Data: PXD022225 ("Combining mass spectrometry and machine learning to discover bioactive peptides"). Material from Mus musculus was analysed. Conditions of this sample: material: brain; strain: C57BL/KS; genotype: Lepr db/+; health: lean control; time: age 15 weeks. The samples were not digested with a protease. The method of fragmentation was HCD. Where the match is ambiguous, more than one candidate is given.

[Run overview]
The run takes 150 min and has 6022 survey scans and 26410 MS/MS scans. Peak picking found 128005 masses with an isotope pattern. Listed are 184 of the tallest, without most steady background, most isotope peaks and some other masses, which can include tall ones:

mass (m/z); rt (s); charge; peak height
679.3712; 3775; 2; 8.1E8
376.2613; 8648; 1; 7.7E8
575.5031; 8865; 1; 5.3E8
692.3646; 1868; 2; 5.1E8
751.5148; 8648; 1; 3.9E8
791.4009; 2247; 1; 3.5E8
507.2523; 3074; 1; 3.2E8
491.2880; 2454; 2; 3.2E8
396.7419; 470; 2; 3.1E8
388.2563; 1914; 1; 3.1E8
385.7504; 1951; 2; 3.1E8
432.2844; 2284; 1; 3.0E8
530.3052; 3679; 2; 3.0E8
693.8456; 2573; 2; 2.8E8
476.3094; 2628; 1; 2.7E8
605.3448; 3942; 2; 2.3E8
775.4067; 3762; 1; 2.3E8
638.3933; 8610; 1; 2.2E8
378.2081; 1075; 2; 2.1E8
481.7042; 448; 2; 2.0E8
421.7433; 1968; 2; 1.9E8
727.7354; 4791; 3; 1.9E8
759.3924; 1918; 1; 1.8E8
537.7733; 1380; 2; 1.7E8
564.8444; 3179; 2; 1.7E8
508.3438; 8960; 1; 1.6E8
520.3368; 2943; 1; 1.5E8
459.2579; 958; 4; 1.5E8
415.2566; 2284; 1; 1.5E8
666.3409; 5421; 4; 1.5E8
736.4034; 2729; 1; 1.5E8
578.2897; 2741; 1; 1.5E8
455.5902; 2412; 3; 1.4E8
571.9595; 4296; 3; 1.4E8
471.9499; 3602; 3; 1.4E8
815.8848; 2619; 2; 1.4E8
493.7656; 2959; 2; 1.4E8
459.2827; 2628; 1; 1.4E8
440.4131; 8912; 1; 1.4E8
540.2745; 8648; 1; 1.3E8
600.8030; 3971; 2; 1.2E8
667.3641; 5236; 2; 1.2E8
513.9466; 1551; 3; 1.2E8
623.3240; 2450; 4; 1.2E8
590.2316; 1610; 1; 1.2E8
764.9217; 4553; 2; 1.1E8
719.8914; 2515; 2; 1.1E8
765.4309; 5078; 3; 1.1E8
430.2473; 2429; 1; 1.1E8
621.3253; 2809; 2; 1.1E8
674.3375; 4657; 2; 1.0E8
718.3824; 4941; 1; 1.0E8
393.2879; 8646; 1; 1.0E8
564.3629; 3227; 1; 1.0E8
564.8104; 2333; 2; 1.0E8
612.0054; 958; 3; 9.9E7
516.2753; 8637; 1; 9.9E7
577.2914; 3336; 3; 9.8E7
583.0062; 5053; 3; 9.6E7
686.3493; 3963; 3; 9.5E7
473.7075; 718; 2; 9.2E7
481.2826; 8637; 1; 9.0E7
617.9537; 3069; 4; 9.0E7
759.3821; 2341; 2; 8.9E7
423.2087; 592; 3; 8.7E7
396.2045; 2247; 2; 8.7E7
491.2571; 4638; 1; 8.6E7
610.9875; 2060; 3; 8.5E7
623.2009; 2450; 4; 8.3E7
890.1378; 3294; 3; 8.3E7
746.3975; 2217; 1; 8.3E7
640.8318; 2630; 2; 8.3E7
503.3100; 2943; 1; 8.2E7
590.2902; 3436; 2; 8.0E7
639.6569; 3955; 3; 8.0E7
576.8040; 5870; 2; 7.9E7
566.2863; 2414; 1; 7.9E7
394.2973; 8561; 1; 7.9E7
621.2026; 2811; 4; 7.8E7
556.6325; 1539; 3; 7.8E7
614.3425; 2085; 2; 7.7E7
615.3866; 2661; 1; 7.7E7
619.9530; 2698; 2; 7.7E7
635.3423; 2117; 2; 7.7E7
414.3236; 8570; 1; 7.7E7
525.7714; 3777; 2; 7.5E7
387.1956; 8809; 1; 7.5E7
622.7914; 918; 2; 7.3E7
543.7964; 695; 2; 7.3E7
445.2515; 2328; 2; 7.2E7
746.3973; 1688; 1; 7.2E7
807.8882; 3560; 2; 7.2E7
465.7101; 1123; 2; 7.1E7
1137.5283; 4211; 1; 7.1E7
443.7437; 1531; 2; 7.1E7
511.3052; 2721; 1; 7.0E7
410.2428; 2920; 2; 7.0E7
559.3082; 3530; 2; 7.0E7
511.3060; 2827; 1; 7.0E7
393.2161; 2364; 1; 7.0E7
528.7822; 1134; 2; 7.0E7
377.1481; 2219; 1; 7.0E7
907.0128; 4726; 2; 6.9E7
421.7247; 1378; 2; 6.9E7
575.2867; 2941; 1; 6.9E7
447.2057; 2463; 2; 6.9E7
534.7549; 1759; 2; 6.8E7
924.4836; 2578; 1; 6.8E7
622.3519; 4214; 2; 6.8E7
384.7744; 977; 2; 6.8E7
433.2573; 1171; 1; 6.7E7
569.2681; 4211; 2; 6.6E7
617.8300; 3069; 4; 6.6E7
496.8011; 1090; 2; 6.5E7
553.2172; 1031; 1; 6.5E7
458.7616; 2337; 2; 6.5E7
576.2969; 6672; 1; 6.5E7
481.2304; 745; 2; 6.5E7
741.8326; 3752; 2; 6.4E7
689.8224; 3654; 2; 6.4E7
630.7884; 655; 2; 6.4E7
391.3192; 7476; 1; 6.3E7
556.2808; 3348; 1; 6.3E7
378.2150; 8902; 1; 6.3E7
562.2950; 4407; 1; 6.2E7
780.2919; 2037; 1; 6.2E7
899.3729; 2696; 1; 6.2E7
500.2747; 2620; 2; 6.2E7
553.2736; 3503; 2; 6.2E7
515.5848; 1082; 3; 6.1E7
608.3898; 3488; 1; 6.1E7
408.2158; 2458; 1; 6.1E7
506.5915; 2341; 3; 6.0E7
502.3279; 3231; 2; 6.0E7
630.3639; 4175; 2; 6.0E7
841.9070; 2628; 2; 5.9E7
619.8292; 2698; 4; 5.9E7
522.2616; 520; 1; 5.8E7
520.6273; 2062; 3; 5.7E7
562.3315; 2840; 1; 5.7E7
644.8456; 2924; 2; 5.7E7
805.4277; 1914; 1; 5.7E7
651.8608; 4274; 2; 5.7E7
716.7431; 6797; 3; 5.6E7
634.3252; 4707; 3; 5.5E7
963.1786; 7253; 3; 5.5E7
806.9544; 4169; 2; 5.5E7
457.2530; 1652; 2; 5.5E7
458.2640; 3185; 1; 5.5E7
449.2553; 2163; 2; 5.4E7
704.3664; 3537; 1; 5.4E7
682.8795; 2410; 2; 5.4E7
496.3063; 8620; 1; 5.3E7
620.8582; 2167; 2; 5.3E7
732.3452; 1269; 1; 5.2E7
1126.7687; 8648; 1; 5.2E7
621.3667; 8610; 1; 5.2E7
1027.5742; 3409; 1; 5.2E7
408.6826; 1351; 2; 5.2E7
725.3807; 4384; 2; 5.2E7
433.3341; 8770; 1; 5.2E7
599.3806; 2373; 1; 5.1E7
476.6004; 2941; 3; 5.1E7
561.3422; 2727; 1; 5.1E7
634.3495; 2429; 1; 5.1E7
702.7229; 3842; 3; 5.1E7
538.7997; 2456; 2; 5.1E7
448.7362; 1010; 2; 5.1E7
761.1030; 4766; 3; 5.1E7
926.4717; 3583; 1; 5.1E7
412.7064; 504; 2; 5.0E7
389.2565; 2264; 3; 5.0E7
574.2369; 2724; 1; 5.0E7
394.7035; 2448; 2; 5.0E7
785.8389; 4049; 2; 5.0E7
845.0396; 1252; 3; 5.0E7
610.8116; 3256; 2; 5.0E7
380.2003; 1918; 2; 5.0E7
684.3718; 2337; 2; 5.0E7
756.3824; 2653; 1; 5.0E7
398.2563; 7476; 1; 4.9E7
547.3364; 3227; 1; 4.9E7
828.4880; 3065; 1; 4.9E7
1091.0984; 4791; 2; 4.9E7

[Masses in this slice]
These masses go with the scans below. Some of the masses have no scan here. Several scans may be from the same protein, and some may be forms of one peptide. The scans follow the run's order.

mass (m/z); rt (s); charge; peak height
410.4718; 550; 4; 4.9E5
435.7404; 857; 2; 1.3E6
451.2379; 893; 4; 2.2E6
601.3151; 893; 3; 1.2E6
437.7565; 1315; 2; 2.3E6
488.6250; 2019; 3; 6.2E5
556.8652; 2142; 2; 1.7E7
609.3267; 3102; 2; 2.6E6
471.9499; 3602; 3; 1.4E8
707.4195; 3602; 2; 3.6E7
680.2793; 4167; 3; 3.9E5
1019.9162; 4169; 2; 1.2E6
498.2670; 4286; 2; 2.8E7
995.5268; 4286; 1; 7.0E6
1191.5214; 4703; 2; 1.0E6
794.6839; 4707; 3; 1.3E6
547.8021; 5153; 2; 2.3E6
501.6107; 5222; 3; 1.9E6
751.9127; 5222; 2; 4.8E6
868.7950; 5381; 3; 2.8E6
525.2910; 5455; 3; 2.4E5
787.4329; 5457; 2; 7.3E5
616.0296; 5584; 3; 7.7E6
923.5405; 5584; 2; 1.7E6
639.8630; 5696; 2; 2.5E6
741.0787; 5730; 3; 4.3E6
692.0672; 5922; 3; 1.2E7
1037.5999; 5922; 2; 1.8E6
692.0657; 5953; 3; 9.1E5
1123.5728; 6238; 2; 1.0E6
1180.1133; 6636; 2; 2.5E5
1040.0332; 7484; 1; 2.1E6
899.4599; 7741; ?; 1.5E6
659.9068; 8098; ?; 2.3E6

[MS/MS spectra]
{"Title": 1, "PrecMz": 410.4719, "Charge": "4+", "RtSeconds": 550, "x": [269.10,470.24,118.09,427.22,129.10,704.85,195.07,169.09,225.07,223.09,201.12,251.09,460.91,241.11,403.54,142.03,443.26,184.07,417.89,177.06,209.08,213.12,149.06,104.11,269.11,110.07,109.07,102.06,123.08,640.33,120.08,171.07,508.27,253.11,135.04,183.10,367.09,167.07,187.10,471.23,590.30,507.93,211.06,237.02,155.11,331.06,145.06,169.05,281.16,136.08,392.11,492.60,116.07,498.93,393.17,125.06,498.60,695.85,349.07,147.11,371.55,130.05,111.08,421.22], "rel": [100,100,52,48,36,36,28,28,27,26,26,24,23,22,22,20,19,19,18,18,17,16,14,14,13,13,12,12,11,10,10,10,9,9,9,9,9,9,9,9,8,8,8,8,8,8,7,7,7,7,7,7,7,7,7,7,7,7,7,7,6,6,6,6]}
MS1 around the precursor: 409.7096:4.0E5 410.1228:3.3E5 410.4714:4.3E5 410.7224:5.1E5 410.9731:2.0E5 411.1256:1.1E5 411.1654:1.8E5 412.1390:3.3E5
What each peak is: 118.09: y1 +V; 471.23: b4; 403.54: b11(3+); 640.33: b12(2+) +A; 427.22: b12(3+); 704.85: b13(2+) +E; 470.24: b13(3+); 507.93: b14(3+) +I; 695.85: b13-18(2+); 102.06: imm. E; 110.07: imm. H; 508.27: b14(3+)+i
Leading candidate: RENAKAKTDHGAEIV - 90%

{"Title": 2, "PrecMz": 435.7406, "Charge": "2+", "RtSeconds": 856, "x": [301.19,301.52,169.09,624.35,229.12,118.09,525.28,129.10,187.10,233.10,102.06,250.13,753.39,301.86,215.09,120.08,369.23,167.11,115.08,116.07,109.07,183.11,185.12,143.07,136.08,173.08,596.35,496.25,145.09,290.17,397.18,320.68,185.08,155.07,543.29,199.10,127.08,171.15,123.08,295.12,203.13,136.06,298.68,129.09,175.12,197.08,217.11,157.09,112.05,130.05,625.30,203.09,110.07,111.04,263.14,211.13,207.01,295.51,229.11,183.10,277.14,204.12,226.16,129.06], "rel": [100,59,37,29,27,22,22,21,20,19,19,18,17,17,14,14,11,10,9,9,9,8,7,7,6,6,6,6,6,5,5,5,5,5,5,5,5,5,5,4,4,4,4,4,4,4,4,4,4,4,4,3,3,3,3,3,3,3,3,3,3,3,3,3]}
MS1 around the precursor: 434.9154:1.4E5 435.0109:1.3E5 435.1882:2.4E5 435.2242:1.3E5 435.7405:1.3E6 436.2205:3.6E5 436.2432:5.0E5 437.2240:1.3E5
What each peak is: 118.09: y1 +V; 226.16: b2 +KP; 525.28: b6; 263.14: b6(2+); 624.35: b7 +V; 753.39: b8 +E; 229.12: y2-18; 596.35: a7; 102.06: imm. E
Leading candidate: KPGGGQVEV - 65%; else anything else - 35%

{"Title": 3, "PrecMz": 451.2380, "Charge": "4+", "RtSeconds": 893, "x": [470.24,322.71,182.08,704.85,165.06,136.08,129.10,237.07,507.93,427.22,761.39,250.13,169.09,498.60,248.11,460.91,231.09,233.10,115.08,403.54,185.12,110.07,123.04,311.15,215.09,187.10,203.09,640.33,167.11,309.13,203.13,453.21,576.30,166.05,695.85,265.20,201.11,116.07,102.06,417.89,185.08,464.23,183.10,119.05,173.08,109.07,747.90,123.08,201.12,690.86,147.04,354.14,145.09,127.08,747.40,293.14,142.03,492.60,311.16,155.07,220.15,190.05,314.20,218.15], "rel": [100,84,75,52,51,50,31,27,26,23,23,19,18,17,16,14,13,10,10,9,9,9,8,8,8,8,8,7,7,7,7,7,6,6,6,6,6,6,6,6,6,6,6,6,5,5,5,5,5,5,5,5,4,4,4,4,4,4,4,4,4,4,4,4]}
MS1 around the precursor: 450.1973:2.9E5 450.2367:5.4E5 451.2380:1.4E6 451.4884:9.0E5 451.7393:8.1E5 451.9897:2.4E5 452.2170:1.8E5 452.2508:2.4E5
Relative to scan 1, this peptide measures about 163.06 Da heavier. Recurring here: that scan's b11(3+), b12(2+), b12(3+), b13(2+), b13(3+) and b14(3+).
What each peak is: 182.08: y1 +Y; 576.30: b10(2+); 403.54: b11(3+) +G; 640.33: b12(2+) +A; 427.22: b12(3+); 704.85: b13(2+) +E; 470.24: b13(3+); 761.39: b14(2+) +I; 507.93: b14(3+); 695.85: b13-18(2+); 354.14: TDH internal; 102.06: imm. E; 110.07: imm. H; 136.08: imm. Y
Leading candidate: RENAKAKTDHGAEIVY - 90%

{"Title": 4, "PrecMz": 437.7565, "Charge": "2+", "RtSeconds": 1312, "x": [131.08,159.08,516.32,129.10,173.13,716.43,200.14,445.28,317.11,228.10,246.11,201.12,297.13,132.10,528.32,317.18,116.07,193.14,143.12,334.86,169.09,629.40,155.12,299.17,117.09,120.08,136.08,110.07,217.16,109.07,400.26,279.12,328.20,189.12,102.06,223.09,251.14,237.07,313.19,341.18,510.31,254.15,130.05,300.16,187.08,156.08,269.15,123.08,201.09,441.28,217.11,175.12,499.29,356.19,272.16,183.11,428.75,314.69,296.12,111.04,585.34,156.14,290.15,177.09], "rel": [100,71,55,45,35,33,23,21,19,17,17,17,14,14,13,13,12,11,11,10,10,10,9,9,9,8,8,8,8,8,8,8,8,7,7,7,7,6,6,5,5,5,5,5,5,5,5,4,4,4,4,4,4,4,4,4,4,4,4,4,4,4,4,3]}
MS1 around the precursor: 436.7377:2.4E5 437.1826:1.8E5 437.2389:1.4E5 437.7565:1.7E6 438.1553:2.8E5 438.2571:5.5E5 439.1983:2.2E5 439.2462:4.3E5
What each peak is: 132.10: y1 +L; 189.12: y2 +G; 317.18: y3 +Q; 445.28: y4 +K; 516.32: y5 +A; 629.40: y6 +L; 716.43: y7 +S; 159.08: b2 +SA; 246.11: b3 +S; 299.17: y3-18; 300.16: y3-17; 499.29: y5-17; 228.10: b3-18; 341.18: b4-18; 131.08: a2; 428.75: parent-18(2+); 173.13: SL-28 internal; 183.11: SL-18 internal; 200.14: AK internal; 201.12: SL internal; 254.15: ASL-18 internal; 272.16: ASL internal; 328.20: AKQ internal; 400.26: SLAK internal; 441.28: LAKQ internal
Leading candidate: SASLAKQGL - 99%

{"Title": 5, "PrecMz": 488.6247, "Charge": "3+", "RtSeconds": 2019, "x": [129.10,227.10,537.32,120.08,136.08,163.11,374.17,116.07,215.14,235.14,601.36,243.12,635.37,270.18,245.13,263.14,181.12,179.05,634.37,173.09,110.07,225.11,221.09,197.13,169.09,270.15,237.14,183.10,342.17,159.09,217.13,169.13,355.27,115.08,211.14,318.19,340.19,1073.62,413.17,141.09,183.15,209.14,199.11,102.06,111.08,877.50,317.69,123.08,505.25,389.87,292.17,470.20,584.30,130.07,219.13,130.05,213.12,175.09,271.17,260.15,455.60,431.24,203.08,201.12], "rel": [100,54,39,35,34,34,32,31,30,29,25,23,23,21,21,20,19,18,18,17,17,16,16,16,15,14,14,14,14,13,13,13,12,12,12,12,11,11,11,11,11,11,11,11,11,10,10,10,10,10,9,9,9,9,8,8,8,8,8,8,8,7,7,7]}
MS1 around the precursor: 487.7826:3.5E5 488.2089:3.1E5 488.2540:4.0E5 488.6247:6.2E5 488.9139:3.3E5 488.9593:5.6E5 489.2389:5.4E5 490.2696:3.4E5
What each peak is: 877.50: y8; 1073.62: y10 +PV; 537.32: y10(2+); 601.36: y11(2+) +K; 455.60: y12(3+) +Y; 263.14: b2 +VY; 129.10: y1-18; 245.13: b2-18; 235.14: a2; 136.08: imm. Y
Leading candidate: VYKPVDLSKVTSK - 90%

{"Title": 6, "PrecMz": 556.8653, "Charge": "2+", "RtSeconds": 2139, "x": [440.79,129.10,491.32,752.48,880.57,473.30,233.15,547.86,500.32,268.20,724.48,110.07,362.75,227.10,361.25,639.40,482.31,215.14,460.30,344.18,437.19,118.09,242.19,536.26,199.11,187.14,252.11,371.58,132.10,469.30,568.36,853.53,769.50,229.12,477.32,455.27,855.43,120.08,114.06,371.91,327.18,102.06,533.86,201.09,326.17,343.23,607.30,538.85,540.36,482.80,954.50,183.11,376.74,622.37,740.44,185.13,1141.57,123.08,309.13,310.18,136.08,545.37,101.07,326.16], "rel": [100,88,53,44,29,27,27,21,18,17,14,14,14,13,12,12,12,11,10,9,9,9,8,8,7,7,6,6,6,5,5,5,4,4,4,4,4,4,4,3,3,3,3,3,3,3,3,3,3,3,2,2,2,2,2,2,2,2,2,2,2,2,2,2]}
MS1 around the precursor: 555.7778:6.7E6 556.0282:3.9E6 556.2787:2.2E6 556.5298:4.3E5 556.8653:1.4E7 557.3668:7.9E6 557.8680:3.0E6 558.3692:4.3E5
What each peak is: 132.10: y1 +I; 233.15: y2 +T; 361.25: y3 +K; 545.37: y5 +AL; 114.06: b1 +(ac)-A; 327.18: b3 +GR; 455.27: b4 +K; 568.36: b5 +L; 639.40: b6 +A; 752.48: b7 +L; 376.74: b7(2+); 880.57: b8 +K; 440.79: b8(2+); 491.32: b9(2+) +T; 215.14: y2-18; 343.23: y3-18; 622.37: b6-17; 482.31: b9-18(2+); 482.80: b9-17(2+); 540.36: a5; 724.48: a7; 547.86: parent-18(2+); 185.13: LA internal; 242.19: KL internal
Leading candidate: (ac)-AGRKLALKTI - 99%
Probable co-eluting peptide: HNGQVAEDAVSRPKDDGVPEV (4+), giving 118.09: y1; 252.11: b2; 309.13: b3; 344.18: y3; 437.19: b4; 536.26: b5; 607.30: b6

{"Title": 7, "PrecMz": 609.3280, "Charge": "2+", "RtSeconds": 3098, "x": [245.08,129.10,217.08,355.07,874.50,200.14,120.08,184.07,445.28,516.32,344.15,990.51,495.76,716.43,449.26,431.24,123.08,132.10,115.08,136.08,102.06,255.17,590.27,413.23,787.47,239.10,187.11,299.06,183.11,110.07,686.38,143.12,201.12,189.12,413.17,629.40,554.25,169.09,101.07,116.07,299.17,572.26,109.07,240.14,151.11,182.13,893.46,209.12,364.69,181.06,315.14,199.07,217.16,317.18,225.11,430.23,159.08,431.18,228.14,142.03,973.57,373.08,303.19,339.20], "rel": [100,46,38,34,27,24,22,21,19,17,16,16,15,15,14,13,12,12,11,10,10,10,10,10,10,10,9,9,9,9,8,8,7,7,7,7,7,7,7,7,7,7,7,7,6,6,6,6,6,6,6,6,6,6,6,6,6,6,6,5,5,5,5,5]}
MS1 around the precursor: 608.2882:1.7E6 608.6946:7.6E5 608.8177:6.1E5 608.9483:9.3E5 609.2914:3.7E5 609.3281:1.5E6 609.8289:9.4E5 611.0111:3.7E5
Compared with scan 4, this peptide measures about 343.14 Da heavier. Shared peaks include scan 4's y1, y2, y3, y4, y5, y6 and y7.
What each peak is: 132.10: y1 +L; 189.12: y2 +G; 317.18: y3 +Q; 445.28: y4 +K; 516.32: y5 +A; 629.40: y6 +L; 716.43: y7 +S; 787.47: y8 +A; 874.50: y9 +S; 973.57: y10 +V; 245.08: b2 +DE; 344.15: b3 +V; 431.18: b4 +S; 299.17: y3-18; 413.17: b4-18; 217.08: a2; 101.07: imm. Q; 102.06: imm. E
Leading candidate: DEVSASLAKQGL - 99%

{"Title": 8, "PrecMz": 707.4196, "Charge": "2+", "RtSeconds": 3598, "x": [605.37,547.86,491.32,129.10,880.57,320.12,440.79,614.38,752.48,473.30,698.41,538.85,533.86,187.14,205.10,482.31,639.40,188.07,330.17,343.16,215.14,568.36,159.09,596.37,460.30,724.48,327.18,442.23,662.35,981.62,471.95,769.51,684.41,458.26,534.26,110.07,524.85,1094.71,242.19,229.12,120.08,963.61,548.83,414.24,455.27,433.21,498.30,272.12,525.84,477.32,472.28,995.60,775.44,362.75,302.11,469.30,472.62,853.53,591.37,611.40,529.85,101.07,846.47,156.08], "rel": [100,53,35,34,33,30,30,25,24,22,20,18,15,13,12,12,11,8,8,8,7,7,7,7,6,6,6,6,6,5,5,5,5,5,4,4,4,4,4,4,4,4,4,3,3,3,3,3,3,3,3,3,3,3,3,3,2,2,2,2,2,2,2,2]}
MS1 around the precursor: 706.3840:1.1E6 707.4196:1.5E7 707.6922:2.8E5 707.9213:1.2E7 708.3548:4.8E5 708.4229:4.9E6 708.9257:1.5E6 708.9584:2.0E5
Against scan 6, the neutral mass is about 301.11 Da heavier. The peaks in common include scan 6's b3, b4, b5, b6, b7, b8, b8(2+) and b9(2+). Moved by the same mass: scan 6's y1 to 433.21 (y3 here), y2 to 534.26 (y4 here), y3 to 662.35 (y5 here), y5 to 846.47 (y7 here).
What each peak is: 205.10: y1 +W; 320.12: y2 +D; 433.21: y3 +I; 534.26: y4 +T; 662.35: y5 +K; 775.44: y6 +L; 846.47: y7 +A; 327.18: b3 +(ac)-AGR; 455.27: b4 +K; 568.36: b5 +L; 639.40: b6 +A; 752.48: b7 +L; 880.57: b8 +K; 440.79: b8(2+); 981.62: b9 +T; 491.32: b9(2+); 1094.71: b10 +I; 547.86: b10(2+); 605.37: b11(2+) +D; 302.11: y2-18; 963.61: b9-18; 482.31: b9-18(2+); 538.85: b10-18(2+); 596.37: b11-18(2+); 611.40: a6; 724.48: a7; 698.41: parent-18(2+); 187.14: TI-28 internal; 215.14: TI internal; 229.12: ID internal; 242.19: KL internal; 330.17: TID internal; 458.26: KTID internal; 159.09: imm. W
Leading candidate: (ac)-AGRKLALKTIDW - 99%

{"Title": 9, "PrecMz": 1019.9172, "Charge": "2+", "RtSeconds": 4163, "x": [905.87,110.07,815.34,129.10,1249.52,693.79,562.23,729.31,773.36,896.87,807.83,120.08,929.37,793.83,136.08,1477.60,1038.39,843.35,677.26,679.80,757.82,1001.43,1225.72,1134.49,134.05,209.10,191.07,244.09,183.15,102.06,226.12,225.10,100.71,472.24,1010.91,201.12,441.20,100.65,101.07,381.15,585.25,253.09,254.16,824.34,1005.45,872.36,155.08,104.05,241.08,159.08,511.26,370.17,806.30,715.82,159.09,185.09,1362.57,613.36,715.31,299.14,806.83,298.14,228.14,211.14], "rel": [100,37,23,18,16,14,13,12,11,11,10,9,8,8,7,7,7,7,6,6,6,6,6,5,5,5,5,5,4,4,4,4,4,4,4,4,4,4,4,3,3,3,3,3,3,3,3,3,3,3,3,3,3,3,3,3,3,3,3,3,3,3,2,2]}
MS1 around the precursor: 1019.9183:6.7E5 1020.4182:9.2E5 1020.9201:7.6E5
What each peak is: 562.23: y5; 677.26: y6 +D; 806.30: y7 +E; 1038.39: y9 +TM; 905.87: y15(2+); 1001.43: b8; 1362.57: b11 +TME; 1477.60: b12 +D; 807.83: b13(2+) +H; 843.35: b14(2+) +A; 929.37: b16(2+) +GD; 896.87: y15-18(2+); 298.14: a3; 1010.91: parent-18(2+); 209.10: HA internal; 225.10: DH-28 internal; 244.09: AGD internal; 253.09: DH internal; 254.16: PR internal; 381.15: DHAG internal; 511.26: PRQE internal; 773.36: PRQEFD internal; 101.07: imm. Q; 102.06: imm. E; 104.05: imm. M; 110.07: imm. H; 120.08: imm. F; 136.08: imm. Y
Leading candidate: (ac)-ADPRQEFDTMEDHAGDY - 99%

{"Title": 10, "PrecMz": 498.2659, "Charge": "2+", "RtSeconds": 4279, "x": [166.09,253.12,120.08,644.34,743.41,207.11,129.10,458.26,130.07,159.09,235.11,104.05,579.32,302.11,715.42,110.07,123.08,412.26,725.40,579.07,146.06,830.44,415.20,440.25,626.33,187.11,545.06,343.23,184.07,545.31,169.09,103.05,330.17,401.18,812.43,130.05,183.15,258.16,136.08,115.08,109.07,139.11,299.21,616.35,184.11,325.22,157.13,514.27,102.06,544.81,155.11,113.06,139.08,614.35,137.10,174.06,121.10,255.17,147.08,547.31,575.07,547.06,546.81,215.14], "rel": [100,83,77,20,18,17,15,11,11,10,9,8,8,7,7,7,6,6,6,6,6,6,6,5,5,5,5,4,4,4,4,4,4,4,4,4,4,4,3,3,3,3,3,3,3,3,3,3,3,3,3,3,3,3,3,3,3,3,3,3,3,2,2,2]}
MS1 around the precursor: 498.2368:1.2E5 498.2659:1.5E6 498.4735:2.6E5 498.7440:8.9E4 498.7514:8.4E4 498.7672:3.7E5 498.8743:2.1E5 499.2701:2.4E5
What each peak is: 166.09: y1 +F; 253.12: y2 +S; 343.23: b3 +KTI; 458.26: b4 +D; 644.34: b5 +W; 743.41: b6 +V; 830.44: b7 +S; 235.11: y2-18; 325.22: b3-18; 440.25: b4-18; 626.33: b5-18; 725.40: b6-18; 812.43: b7-18; 616.35: a5; 715.42: a6; 187.11: VS internal; 215.14: TI internal; 302.11: DW internal; 330.17: TID internal; 401.18: DWV internal; 415.20: IDW internal; 514.27: IDWV internal; 120.08: imm. F; 159.09: imm. W
Leading candidate: KTIDWVSF - 99%

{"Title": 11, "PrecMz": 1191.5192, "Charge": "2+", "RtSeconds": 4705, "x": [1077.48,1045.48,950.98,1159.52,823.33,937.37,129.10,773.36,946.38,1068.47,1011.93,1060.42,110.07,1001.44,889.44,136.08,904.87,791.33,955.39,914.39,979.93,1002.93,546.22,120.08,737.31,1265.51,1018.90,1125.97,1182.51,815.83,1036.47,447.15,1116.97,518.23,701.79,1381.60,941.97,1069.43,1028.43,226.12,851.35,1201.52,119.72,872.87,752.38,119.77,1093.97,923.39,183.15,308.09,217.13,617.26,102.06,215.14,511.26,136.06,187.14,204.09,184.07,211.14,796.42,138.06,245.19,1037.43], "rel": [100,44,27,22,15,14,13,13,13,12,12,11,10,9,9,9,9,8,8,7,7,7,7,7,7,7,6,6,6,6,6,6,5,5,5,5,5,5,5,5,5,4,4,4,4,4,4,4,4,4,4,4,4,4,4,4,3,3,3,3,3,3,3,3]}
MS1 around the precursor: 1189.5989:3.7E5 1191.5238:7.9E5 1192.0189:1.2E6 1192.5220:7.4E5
Against scan 9, the neutral mass is about 343.20 Da heavier. The peaks in common include scan 9's b8. Shifted by that mass, divided by the ion's charge: scan 9's y9 to 1381.60 (y12 here), y15(2+) to 1077.48 (y18(2+) here).
What each peak is: 245.19: y2 +LL; 752.38: y7; 889.44: y8 +H; 1381.60: y12; 1077.48: y18(2+); 1001.44: b8; 815.83: b13(2+); 851.35: b14(2+) +A; 937.37: b16(2+) +GD; 1018.90: b17(2+) +Y; 1069.43: b18(2+) +T; 1125.97: b19(2+) +L; 1045.48: y18-64(2+); 1068.47: y18-18(2+); 1060.42: b18-18(2+); 1116.97: b19-18(2+); 1159.52: parent-64(2+); 1182.51: parent-18(2+); 187.14: TL-28 internal; 215.14: TL internal; 511.26: PRQE internal; 773.36: PRQEFD internal; 102.06: imm. E; 110.07: imm. H; 120.08: imm. F; 136.08: imm. Y
Leading candidate: (ac)-ADPRQEFDTM(ox)EDHAGDYTLL - 90%

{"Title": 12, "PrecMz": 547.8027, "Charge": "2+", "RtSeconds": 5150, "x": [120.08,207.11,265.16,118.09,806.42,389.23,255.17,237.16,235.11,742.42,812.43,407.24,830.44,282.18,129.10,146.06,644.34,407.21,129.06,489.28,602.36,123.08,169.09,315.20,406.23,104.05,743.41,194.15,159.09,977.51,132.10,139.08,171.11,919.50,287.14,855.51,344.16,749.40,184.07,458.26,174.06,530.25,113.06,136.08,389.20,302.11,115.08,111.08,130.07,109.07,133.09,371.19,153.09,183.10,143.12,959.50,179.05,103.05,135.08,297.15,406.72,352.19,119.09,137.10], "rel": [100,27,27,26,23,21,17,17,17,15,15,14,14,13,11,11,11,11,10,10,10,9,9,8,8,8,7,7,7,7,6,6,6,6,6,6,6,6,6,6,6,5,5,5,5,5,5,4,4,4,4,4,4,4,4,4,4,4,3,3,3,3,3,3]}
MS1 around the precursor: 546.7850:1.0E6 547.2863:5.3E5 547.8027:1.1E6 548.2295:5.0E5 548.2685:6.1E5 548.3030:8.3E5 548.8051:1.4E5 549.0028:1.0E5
Relative to scan 10, this peptide measures about 99.07 Da heavier. The peaks in common include scan 10's b4, b5, b6 and b7. Shifted by that mass: that scan's y1 to 265.16 (y2 here), y2 to 352.19 (y3 here).
What each peak is: 118.09: y1 +V; 265.16: y2 +F; 352.19: y3 +S; 458.26: b4; 644.34: b5 +W; 743.41: b6 +V; 830.44: b7 +S; 977.51: b8 +F; 812.43: b7-18; 406.72: b7-18(2+); 407.21: b7-17(2+); 959.50: b8-18; 120.08: imm. F; 159.09: imm. W
Leading candidate: KTIDWVSFV - 99%

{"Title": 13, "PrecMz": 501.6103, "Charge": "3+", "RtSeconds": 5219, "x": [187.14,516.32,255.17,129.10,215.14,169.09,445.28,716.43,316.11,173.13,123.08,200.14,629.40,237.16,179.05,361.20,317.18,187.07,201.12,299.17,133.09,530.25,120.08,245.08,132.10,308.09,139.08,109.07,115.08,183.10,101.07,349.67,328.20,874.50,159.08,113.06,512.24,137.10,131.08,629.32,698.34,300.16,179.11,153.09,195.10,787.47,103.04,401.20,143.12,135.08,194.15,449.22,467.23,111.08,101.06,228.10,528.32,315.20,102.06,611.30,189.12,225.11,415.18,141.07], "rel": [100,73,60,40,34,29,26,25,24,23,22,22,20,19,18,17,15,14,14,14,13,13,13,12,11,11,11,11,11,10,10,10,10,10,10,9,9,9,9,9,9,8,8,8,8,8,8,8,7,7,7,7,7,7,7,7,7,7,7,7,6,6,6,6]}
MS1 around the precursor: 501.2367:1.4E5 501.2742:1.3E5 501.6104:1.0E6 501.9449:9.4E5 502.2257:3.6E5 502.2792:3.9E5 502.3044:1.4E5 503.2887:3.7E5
Compared with scan 7, the neutral mass is about 285.17 Da heavier. Shared peaks include scan 7's y2, y3, y4, y5, y6, y7, y8 and y9. Shifted by that mass: that scan's b2 to 530.25 (b5 here), b3 to 629.32 (b6 here).
What each peak is: 132.10: y1 +L; 189.12: y2 +G; 317.18: y3 +Q; 445.28: y4 +K; 516.32: y5 +A; 629.40: y6 +L; 315.20: y6(2+); 716.43: y7 +S; 787.47: y8 +A; 874.50: y9 +S; 215.14: b2 +TL; 401.20: b4 +AD; 530.25: b5 +E; 629.32: b6 +V; 299.17: y3-18; 300.16: y3-17; 512.24: b5-18; 611.30: b6-18; 698.34: b7-18; 187.14: a2; 131.08: SA-28 internal; 141.07: SA-18 internal; 159.08: SA internal; 173.13: SL-28 internal; 187.07: AD internal; 200.14: AK internal; 201.12: SL internal; 245.08: DE internal; 316.11: ADE internal; 328.20: AKQ internal; 415.18: ADEV internal; 101.07: imm. Q; 102.06: imm. E
Leading candidate: TLADEVSASLAKQGL - 99%

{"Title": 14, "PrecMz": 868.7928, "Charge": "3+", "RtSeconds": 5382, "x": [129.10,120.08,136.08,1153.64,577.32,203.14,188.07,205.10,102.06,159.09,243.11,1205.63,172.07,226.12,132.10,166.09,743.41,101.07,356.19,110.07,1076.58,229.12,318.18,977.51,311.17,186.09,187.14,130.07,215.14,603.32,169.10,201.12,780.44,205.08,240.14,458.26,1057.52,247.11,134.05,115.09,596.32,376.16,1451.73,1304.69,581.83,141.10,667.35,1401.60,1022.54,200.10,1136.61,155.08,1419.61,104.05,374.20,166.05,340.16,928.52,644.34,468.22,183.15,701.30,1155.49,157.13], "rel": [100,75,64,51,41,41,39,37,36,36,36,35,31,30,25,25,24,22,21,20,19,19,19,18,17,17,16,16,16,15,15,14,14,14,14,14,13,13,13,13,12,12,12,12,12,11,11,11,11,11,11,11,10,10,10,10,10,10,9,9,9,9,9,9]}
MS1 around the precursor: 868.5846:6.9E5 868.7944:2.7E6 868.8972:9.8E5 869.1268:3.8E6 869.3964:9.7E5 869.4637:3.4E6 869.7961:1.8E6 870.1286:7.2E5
Against scan 12, this peptide measures about 1509.77 Da heavier. Recurring here: that scan's b4, b5, b6 and b8.
What each peak is: 132.10: y1 +L; 203.14: y2 +A; 374.20: y4 +GN; 928.52: y9; 1153.64: y11 +PQ; 577.32: y11(2+); 458.26: b4; 644.34: b5 +W; 743.41: b6 +V; 977.51: b8 +SF; 1076.58: b9 +V; 1205.63: b10 +E; 603.32: b10(2+); 1304.69: b11 +V; 1451.73: b12 +M(ox); 356.19: y4-18; 1136.61: y11-17; 243.11: GNA internal; 340.16: PQN internal; 376.16: EVM(ox) internal; 468.22: PQNQ internal; 596.32: PQNQK internal; 667.35: PQNQKA internal; 101.07: imm. Q; 102.06: imm. E; 104.05: imm. M; 120.08: imm. F; 159.09: imm. W
Leading candidate: KTIDWVSFVEVM(ox)PQNQKAIGNAL - 99%

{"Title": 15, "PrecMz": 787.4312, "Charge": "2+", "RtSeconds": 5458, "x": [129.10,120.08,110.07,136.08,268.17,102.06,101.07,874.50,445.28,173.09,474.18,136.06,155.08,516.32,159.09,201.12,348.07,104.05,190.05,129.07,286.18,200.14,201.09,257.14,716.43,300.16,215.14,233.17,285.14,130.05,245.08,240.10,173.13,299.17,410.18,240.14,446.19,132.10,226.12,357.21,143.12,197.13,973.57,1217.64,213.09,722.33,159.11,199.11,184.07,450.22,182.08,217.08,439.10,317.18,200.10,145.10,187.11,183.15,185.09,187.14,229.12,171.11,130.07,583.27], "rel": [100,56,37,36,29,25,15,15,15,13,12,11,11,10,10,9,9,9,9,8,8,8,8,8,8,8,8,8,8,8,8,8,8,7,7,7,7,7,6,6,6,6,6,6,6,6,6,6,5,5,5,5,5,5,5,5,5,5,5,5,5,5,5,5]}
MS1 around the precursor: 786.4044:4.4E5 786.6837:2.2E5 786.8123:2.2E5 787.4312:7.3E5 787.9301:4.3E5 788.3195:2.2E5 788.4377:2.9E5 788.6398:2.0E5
Relative to scan 13, this peptide measures about 71.04 Da heavier. Recurring here: scan 13's y1, y3, y4, y5, y7 and y9. Shifted by that mass: that scan's b2 to 286.18 (b3 here).
What each peak is: 132.10: y1 +L; 317.18: y3 +QG; 445.28: y4 +K; 516.32: y5 +A; 716.43: y7 +SL; 874.50: y9 +SA; 973.57: y10 +V; 1217.64: y12 +DE; 173.09: b2 +AT; 286.18: b3 +L; 357.21: b4 +A; 171.11: y2-18; 299.17: y3-18; 300.16: y3-17; 155.08: b2-18; 268.17: b3-18; 583.27: b6-18; 145.10: a2; 101.07: imm. Q; 102.06: imm. E
Leading candidate: ATLADEVSASLAKQGL - 99%

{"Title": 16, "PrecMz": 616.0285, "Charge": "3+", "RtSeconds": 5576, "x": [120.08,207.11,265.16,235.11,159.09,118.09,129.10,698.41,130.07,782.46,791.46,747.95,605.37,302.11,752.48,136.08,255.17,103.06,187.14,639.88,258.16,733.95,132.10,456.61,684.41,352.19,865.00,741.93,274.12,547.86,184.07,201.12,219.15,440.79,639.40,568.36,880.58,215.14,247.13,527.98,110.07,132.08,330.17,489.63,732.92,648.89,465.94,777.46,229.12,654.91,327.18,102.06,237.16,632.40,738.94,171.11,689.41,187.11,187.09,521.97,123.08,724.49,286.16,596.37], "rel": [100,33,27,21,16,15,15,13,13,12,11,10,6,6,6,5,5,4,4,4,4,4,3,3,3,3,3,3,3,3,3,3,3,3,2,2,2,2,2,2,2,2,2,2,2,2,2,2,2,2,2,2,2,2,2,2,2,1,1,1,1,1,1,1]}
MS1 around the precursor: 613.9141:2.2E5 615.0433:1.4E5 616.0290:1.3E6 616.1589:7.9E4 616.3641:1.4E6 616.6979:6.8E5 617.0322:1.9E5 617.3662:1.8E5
Against scan 8, the neutral mass is about 432.24 Da heavier. Recurring here: that scan's b3, b5, b6, b7, b8, b8(2+), b10(2+) and b11(2+).
What each peak is: 118.09: y1 +V; 265.16: y2 +F; 352.19: y3 +S; 327.18: b3 +(ac)-AGR; 568.36: b5 +KL; 639.40: b6 +A; 752.48: b7 +L; 880.58: b8 +K; 440.79: b8(2+); 547.86: b10(2+) +TI; 605.37: b11(2+) +D; 698.41: b12(2+) +W; 747.95: b13(2+) +V; 791.46: b14(2+) +S; 865.00: b15(2+) +F; 596.37: b11-18(2+); 689.41: b12-18(2+); 738.94: b13-18(2+); 782.46: b14-18(2+); 724.49: a7; 187.11: VS internal; 187.14: TI-28 internal; 201.12: ID-28 internal; 207.11: SF-28 internal; 215.14: TI internal; 229.12: ID internal; 235.11: SF internal; 258.16: WV-28 internal; 274.12: DW-28 internal; 286.16: WV internal; 302.11: DW internal; 330.17: TID internal; 120.08: imm. F; 159.09: imm. W
Leading candidate: (ac)-AGRKLALKTIDWVSFV - 99%

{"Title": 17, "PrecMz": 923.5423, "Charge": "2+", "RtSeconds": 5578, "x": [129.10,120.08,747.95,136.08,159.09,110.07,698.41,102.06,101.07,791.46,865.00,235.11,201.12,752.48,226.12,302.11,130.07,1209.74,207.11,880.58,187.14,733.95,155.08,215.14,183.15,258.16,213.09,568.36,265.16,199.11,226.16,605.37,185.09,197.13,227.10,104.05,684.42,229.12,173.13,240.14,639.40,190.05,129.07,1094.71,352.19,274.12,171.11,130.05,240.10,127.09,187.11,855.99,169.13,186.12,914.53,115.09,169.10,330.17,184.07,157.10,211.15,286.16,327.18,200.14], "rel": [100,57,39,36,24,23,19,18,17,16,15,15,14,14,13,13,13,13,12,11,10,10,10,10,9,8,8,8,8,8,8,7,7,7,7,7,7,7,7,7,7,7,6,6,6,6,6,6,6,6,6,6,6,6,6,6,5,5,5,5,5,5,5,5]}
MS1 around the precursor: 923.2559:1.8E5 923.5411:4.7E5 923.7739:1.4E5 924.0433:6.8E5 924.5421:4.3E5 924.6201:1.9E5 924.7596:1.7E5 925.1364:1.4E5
The same neutral mass as scan 16, at another charge and at about the same time. Recurring here: that scan's b8, b11(2+), b12(2+), b13(2+), b14(2+), b15(2+), y2 and y3.
What each peak is: 265.16: y2 +FV; 352.19: y3 +S; 327.18: b3 +(ac)-AGR; 568.36: b5 +KL; 639.40: b6 +A; 752.48: b7 +L; 880.58: b8 +K; 1094.71: b10 +TI; 1209.74: b11 +D; 605.37: b11(2+); 698.41: b12(2+) +W; 747.95: b13(2+) +V; 791.46: b14(2+) +S; 865.00: b15(2+) +F; 855.99: b15-18(2+); 914.53: parent-18(2+); 330.17: TID internal; 120.08: imm. F; 159.09: imm. W
Leading candidate: (ac)-AGRKLALKTIDWVSFV - 99%

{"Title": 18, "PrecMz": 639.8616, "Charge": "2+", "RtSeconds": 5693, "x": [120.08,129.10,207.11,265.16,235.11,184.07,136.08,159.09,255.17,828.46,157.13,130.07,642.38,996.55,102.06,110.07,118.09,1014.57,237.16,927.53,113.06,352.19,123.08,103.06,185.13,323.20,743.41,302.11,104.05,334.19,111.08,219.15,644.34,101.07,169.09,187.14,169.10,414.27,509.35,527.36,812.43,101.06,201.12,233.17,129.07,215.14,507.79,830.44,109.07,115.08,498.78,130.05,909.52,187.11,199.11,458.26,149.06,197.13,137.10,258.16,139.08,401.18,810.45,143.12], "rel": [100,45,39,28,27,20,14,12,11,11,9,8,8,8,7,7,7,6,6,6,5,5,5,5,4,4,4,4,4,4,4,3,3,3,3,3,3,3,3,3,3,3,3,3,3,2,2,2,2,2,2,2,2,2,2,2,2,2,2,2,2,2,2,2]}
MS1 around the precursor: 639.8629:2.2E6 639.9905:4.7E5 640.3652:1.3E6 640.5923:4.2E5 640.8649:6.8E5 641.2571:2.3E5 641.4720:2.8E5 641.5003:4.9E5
Against scan 12, the neutral mass is about 184.12 Da heavier. Recurring here: scan 12's y1, y2 and y3. Moved by the same mass: that scan's b4 to 642.38 (b6 here), b5 to 828.46 (b7 here), b6 to 927.53 (b8 here), b7 to 1014.57 (b9 here).
What each peak is: 118.09: y1 +V; 265.16: y2 +F; 352.19: y3 +S; 185.13: b2 +AL; 414.27: b4 +KT; 527.36: b5 +I; 642.38: b6 +D; 828.46: b7 +W; 927.53: b8 +V; 1014.57: b9 +S; 507.79: b9(2+); 509.35: b5-18; 810.45: b7-18; 909.52: b8-18; 996.55: b9-18; 498.78: b9-18(2+); 157.13: a2; 169.10: VS-18 internal; 187.11: VS internal; 187.14: TI-28 internal; 197.13: TI-18 internal; 207.11: SF-28 internal; 215.14: TI internal; 235.11: SF internal; 302.11: DW internal; 401.18: DWV internal; 458.26: KTID internal; 120.08: imm. F; 159.09: imm. W
Leading candidate: ALKTIDWVSFV - 99%

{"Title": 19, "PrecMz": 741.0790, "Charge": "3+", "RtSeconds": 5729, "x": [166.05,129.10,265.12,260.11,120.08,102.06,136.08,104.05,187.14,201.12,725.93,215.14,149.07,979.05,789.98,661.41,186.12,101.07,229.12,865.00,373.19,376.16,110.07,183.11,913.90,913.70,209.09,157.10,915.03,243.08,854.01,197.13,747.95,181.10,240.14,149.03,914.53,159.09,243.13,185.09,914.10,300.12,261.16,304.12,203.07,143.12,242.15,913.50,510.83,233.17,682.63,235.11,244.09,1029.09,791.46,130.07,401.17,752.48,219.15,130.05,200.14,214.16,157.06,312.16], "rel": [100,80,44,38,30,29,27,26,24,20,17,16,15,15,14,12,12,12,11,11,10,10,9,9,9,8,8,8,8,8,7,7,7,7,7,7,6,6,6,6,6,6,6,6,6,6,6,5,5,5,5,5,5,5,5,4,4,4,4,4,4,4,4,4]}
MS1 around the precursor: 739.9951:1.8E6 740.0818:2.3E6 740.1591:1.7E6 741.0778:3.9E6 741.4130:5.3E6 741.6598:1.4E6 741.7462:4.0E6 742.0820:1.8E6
Relative to scan 17, the neutral mass is about 375.15 Da heavier. The peaks in common include scan 17's b7, b13(2+), b14(2+) and b15(2+).
What each peak is: 166.05: y1 +M(ox); 265.12: y2 +V; 752.48: b7; 747.95: b13(2+); 791.46: b14(2+) +S; 865.00: b15(2+) +F; 914.53: b16(2+) +V; 979.05: b17(2+) +E; 201.12: y2-64; 376.16: y3-18; 102.06: imm. E; 104.05: imm. M; 120.08: imm. F; 159.09: imm. W; 915.03: b16(2+)+i
Leading candidate: (ac)-AGRKLALKTIDWVSFVEVM(ox) - 90%

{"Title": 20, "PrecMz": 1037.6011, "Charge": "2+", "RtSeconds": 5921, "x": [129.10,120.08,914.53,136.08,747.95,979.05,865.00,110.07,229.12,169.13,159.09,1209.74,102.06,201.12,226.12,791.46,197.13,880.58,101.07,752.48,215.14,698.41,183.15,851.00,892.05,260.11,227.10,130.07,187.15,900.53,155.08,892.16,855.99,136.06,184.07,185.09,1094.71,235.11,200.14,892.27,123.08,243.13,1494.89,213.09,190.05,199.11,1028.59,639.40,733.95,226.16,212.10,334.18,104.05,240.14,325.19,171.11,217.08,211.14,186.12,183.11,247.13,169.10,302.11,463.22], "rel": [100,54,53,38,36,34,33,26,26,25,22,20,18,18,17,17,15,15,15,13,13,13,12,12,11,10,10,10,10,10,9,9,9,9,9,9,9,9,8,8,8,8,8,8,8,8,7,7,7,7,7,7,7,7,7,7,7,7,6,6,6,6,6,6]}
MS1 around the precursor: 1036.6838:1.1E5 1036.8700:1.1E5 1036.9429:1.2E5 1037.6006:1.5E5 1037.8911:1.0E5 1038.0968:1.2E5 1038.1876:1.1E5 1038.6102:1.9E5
Compared with scan 17, this peptide measures about 228.12 Da heavier. Recurring here: that scan's b7, b8, b10, b11, b12(2+), b13(2+), b14(2+) and b15(2+).
What each peak is: 247.13: y2 +EV; 639.40: b6; 752.48: b7 +L; 880.58: b8 +K; 1094.71: b10 +TI; 1209.74: b11 +D; 698.41: b12(2+) +W; 1494.89: b13 +V; 747.95: b13(2+); 791.46: b14(2+) +S; 865.00: b15(2+) +F; 914.53: b16(2+) +V; 979.05: b17(2+) +E; 229.12: y2-18; 855.99: b15-18(2+); 1028.59: parent-18(2+); 334.18: VSF internal; 463.22: SFVE internal; 102.06: imm. E; 120.08: imm. F; 159.09: imm. W
Leading candidate: (ac)-AGRKLALKTIDWVSFVEV - 98%

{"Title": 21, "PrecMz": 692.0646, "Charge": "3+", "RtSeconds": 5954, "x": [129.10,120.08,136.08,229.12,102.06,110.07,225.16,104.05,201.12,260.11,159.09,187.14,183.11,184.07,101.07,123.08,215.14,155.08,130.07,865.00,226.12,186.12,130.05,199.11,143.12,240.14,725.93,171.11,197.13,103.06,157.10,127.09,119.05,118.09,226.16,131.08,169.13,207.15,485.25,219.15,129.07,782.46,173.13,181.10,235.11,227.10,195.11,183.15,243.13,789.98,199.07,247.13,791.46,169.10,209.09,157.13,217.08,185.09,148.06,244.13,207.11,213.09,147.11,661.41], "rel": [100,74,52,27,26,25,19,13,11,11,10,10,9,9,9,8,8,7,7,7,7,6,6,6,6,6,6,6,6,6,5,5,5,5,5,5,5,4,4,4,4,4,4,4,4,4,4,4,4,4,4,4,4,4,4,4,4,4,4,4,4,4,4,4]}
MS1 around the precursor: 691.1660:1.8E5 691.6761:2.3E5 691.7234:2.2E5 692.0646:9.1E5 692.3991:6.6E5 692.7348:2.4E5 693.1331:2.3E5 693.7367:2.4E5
Same neutral mass as scan 20, in a different charge state. Recurring here: that scan's b14(2+), b15(2+) and y2.
What each peak is: 118.09: y1 +V; 247.13: y2 +E; 791.46: b14(2+); 865.00: b15(2+) +F; 229.12: y2-18; 782.46: b14-18(2+); 102.06: imm. E; 120.08: imm. F; 159.09: imm. W
Leading candidate: (ac)-AGRKLALKTIDWVSFVEV - 60%; else anything else - 40%

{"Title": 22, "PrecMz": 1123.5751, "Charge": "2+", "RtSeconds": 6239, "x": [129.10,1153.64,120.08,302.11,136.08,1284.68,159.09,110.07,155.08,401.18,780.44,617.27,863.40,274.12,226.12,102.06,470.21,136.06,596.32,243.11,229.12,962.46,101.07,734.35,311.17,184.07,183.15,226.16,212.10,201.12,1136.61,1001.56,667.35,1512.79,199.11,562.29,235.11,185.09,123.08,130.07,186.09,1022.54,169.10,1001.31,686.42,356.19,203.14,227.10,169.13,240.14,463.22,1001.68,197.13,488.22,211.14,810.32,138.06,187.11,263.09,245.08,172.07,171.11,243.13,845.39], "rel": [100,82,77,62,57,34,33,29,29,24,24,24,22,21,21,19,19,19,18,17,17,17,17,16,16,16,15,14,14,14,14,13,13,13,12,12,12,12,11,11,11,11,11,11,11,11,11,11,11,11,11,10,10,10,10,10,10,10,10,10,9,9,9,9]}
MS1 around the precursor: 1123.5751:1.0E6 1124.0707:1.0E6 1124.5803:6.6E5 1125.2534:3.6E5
What each peak is: 203.14: y2 +AL; 686.42: y7; 1153.64: y11; 1284.68: y12 +M; 1512.79: y14 +EV; 302.11: b2 +DW; 401.18: b3 +V; 488.22: b4 +S; 734.35: b6 +FV; 863.40: b7 +E; 962.46: b8 +V; 356.19: y4-18; 1136.61: y11-17; 470.21: b4-18; 617.27: b5-18; 845.39: b7-18; 274.12: a2; 243.11: GNA internal; 463.22: SFVE internal; 596.32: PQNQK internal; 667.35: PQNQKA internal; 101.07: imm. Q; 102.06: imm. E; 120.08: imm. F; 159.09: imm. W
Leading candidate: DWVSFVEVMPQNQKAIGNAL - 90%

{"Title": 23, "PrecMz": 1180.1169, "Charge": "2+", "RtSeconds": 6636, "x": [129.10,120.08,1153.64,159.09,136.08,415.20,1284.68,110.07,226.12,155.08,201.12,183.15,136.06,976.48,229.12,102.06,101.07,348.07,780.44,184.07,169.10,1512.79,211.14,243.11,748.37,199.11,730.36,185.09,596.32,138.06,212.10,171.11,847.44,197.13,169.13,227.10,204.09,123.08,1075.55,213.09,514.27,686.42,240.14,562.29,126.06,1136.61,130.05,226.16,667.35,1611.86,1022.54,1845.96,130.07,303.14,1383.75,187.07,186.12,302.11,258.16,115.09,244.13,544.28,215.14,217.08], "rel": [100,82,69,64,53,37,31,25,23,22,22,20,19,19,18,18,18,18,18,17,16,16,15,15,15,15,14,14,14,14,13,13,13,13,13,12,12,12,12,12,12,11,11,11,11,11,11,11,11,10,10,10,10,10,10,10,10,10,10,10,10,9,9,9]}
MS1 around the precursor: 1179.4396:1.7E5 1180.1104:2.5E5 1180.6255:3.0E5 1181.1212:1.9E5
Relative to scan 22, this peptide measures about 113.08 Da heavier. The peaks in common include that scan's y7, y11, y12 and y14. Shifted by that mass: that scan's b2 to 415.20 (b3 here), b3 to 514.27 (b4 here), b6 to 847.44 (b7 here), b7 to 976.48 (b8 here), b8 to 1075.55 (b9 here).
What each peak is: 686.42: y7; 1153.64: y11; 1284.68: y12 +M; 1383.75: y13 +V; 1512.79: y14 +E; 1611.86: y15 +V; 1845.96: y17 +SF; 229.12: b2 +ID; 415.20: b3 +W; 514.27: b4 +V; 748.37: b6 +SF; 847.44: b7 +V; 976.48: b8 +E; 1075.55: b9 +V; 1136.61: y11-17; 730.36: b6-18; 201.12: a2; 243.11: GNA internal; 596.32: PQNQK internal; 667.35: PQNQKA internal; 101.07: imm. Q; 102.06: imm. E; 120.08: imm. F; 159.09: imm. W
Leading candidate: IDWVSFVEVMPQNQKAIGNAL - 90%

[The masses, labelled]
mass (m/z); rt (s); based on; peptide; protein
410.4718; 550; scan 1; RENAKAKTDHGAEIV; Mapt
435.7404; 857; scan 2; KPGGGQVEV (uncertain); Mapt, if the peptide is right
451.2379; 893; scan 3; RENAKAKTDHGAEIVY; Mapt
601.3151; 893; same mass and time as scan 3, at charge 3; RENAKAKTDHGAEIVY; Mapt
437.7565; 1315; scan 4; SASLAKQGL; Mapt
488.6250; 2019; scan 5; VYKPVDLSKVTSK; Mapt
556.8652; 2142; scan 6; (ac)-AGRKLALKTI; Atp5pd
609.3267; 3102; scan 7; DEVSASLAKQGL; Mapt
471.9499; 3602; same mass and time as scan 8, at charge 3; (ac)-AGRKLALKTIDW; Atp5pd
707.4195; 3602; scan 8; (ac)-AGRKLALKTIDW; Atp5pd
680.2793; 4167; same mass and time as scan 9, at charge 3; (ac)-ADPRQEFDTMEDHAGDY; Mapt
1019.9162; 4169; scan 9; (ac)-ADPRQEFDTMEDHAGDY; Mapt
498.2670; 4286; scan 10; KTIDWVSF; Atp5pd
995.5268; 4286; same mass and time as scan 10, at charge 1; KTIDWVSF; Atp5pd
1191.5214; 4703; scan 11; (ac)-ADPRQEFDTM(ox)EDHAGDYTLL; Mapt
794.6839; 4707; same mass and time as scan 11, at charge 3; (ac)-ADPRQEFDTM(ox)EDHAGDYTLL; Mapt
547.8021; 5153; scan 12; KTIDWVSFV; Atp5pd
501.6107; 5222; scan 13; TLADEVSASLAKQGL; Mapt
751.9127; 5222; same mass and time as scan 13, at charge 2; TLADEVSASLAKQGL; Mapt
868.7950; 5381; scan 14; KTIDWVSFVEVM(ox)PQNQKAIGNAL; Atp5pd
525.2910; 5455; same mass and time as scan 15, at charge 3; ATLADEVSASLAKQGL; Mapt
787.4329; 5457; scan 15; ATLADEVSASLAKQGL; Mapt
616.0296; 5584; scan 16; (ac)-AGRKLALKTIDWVSFV; Atp5pd
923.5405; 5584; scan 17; (ac)-AGRKLALKTIDWVSFV; Atp5pd
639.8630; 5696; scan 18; ALKTIDWVSFV; Atp5pd
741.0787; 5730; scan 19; (ac)-AGRKLALKTIDWVSFVEVM(ox); Atp5pd
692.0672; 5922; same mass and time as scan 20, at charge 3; (ac)-AGRKLALKTIDWVSFVEV; Atp5pd
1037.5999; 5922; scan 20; (ac)-AGRKLALKTIDWVSFVEV; Atp5pd
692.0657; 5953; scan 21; (ac)-AGRKLALKTIDWVSFVEV (uncertain); Atp5pd, if the peptide is right
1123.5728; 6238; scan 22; DWVSFVEVMPQNQKAIGNAL; Atp5pd
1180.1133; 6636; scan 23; IDWVSFVEVMPQNQKAIGNAL; Atp5pd
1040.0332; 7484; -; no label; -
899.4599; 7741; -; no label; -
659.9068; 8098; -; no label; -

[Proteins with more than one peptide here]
- Scans 1, 3, 4, 5, 7, 9, 11, 13 and 15: 9 peptides of Microtubule-associated protein tau (Mapt, P10637). These scans cover residues 2-21, 601-613, 671-686 and 718-733 of its 733 residues. Scan 2 may belong here too.
- Scans 6, 8, 10, 12, 14, 16, 17, 18, 19, 20, 22 and 23: 11 peptides of ATP synthase peripheral stalk subunit d, mitochondrial (Atp5pd, Q9DCX2). These scans cover residues 2-31 of its 161 residues. Scan 21 may belong here too.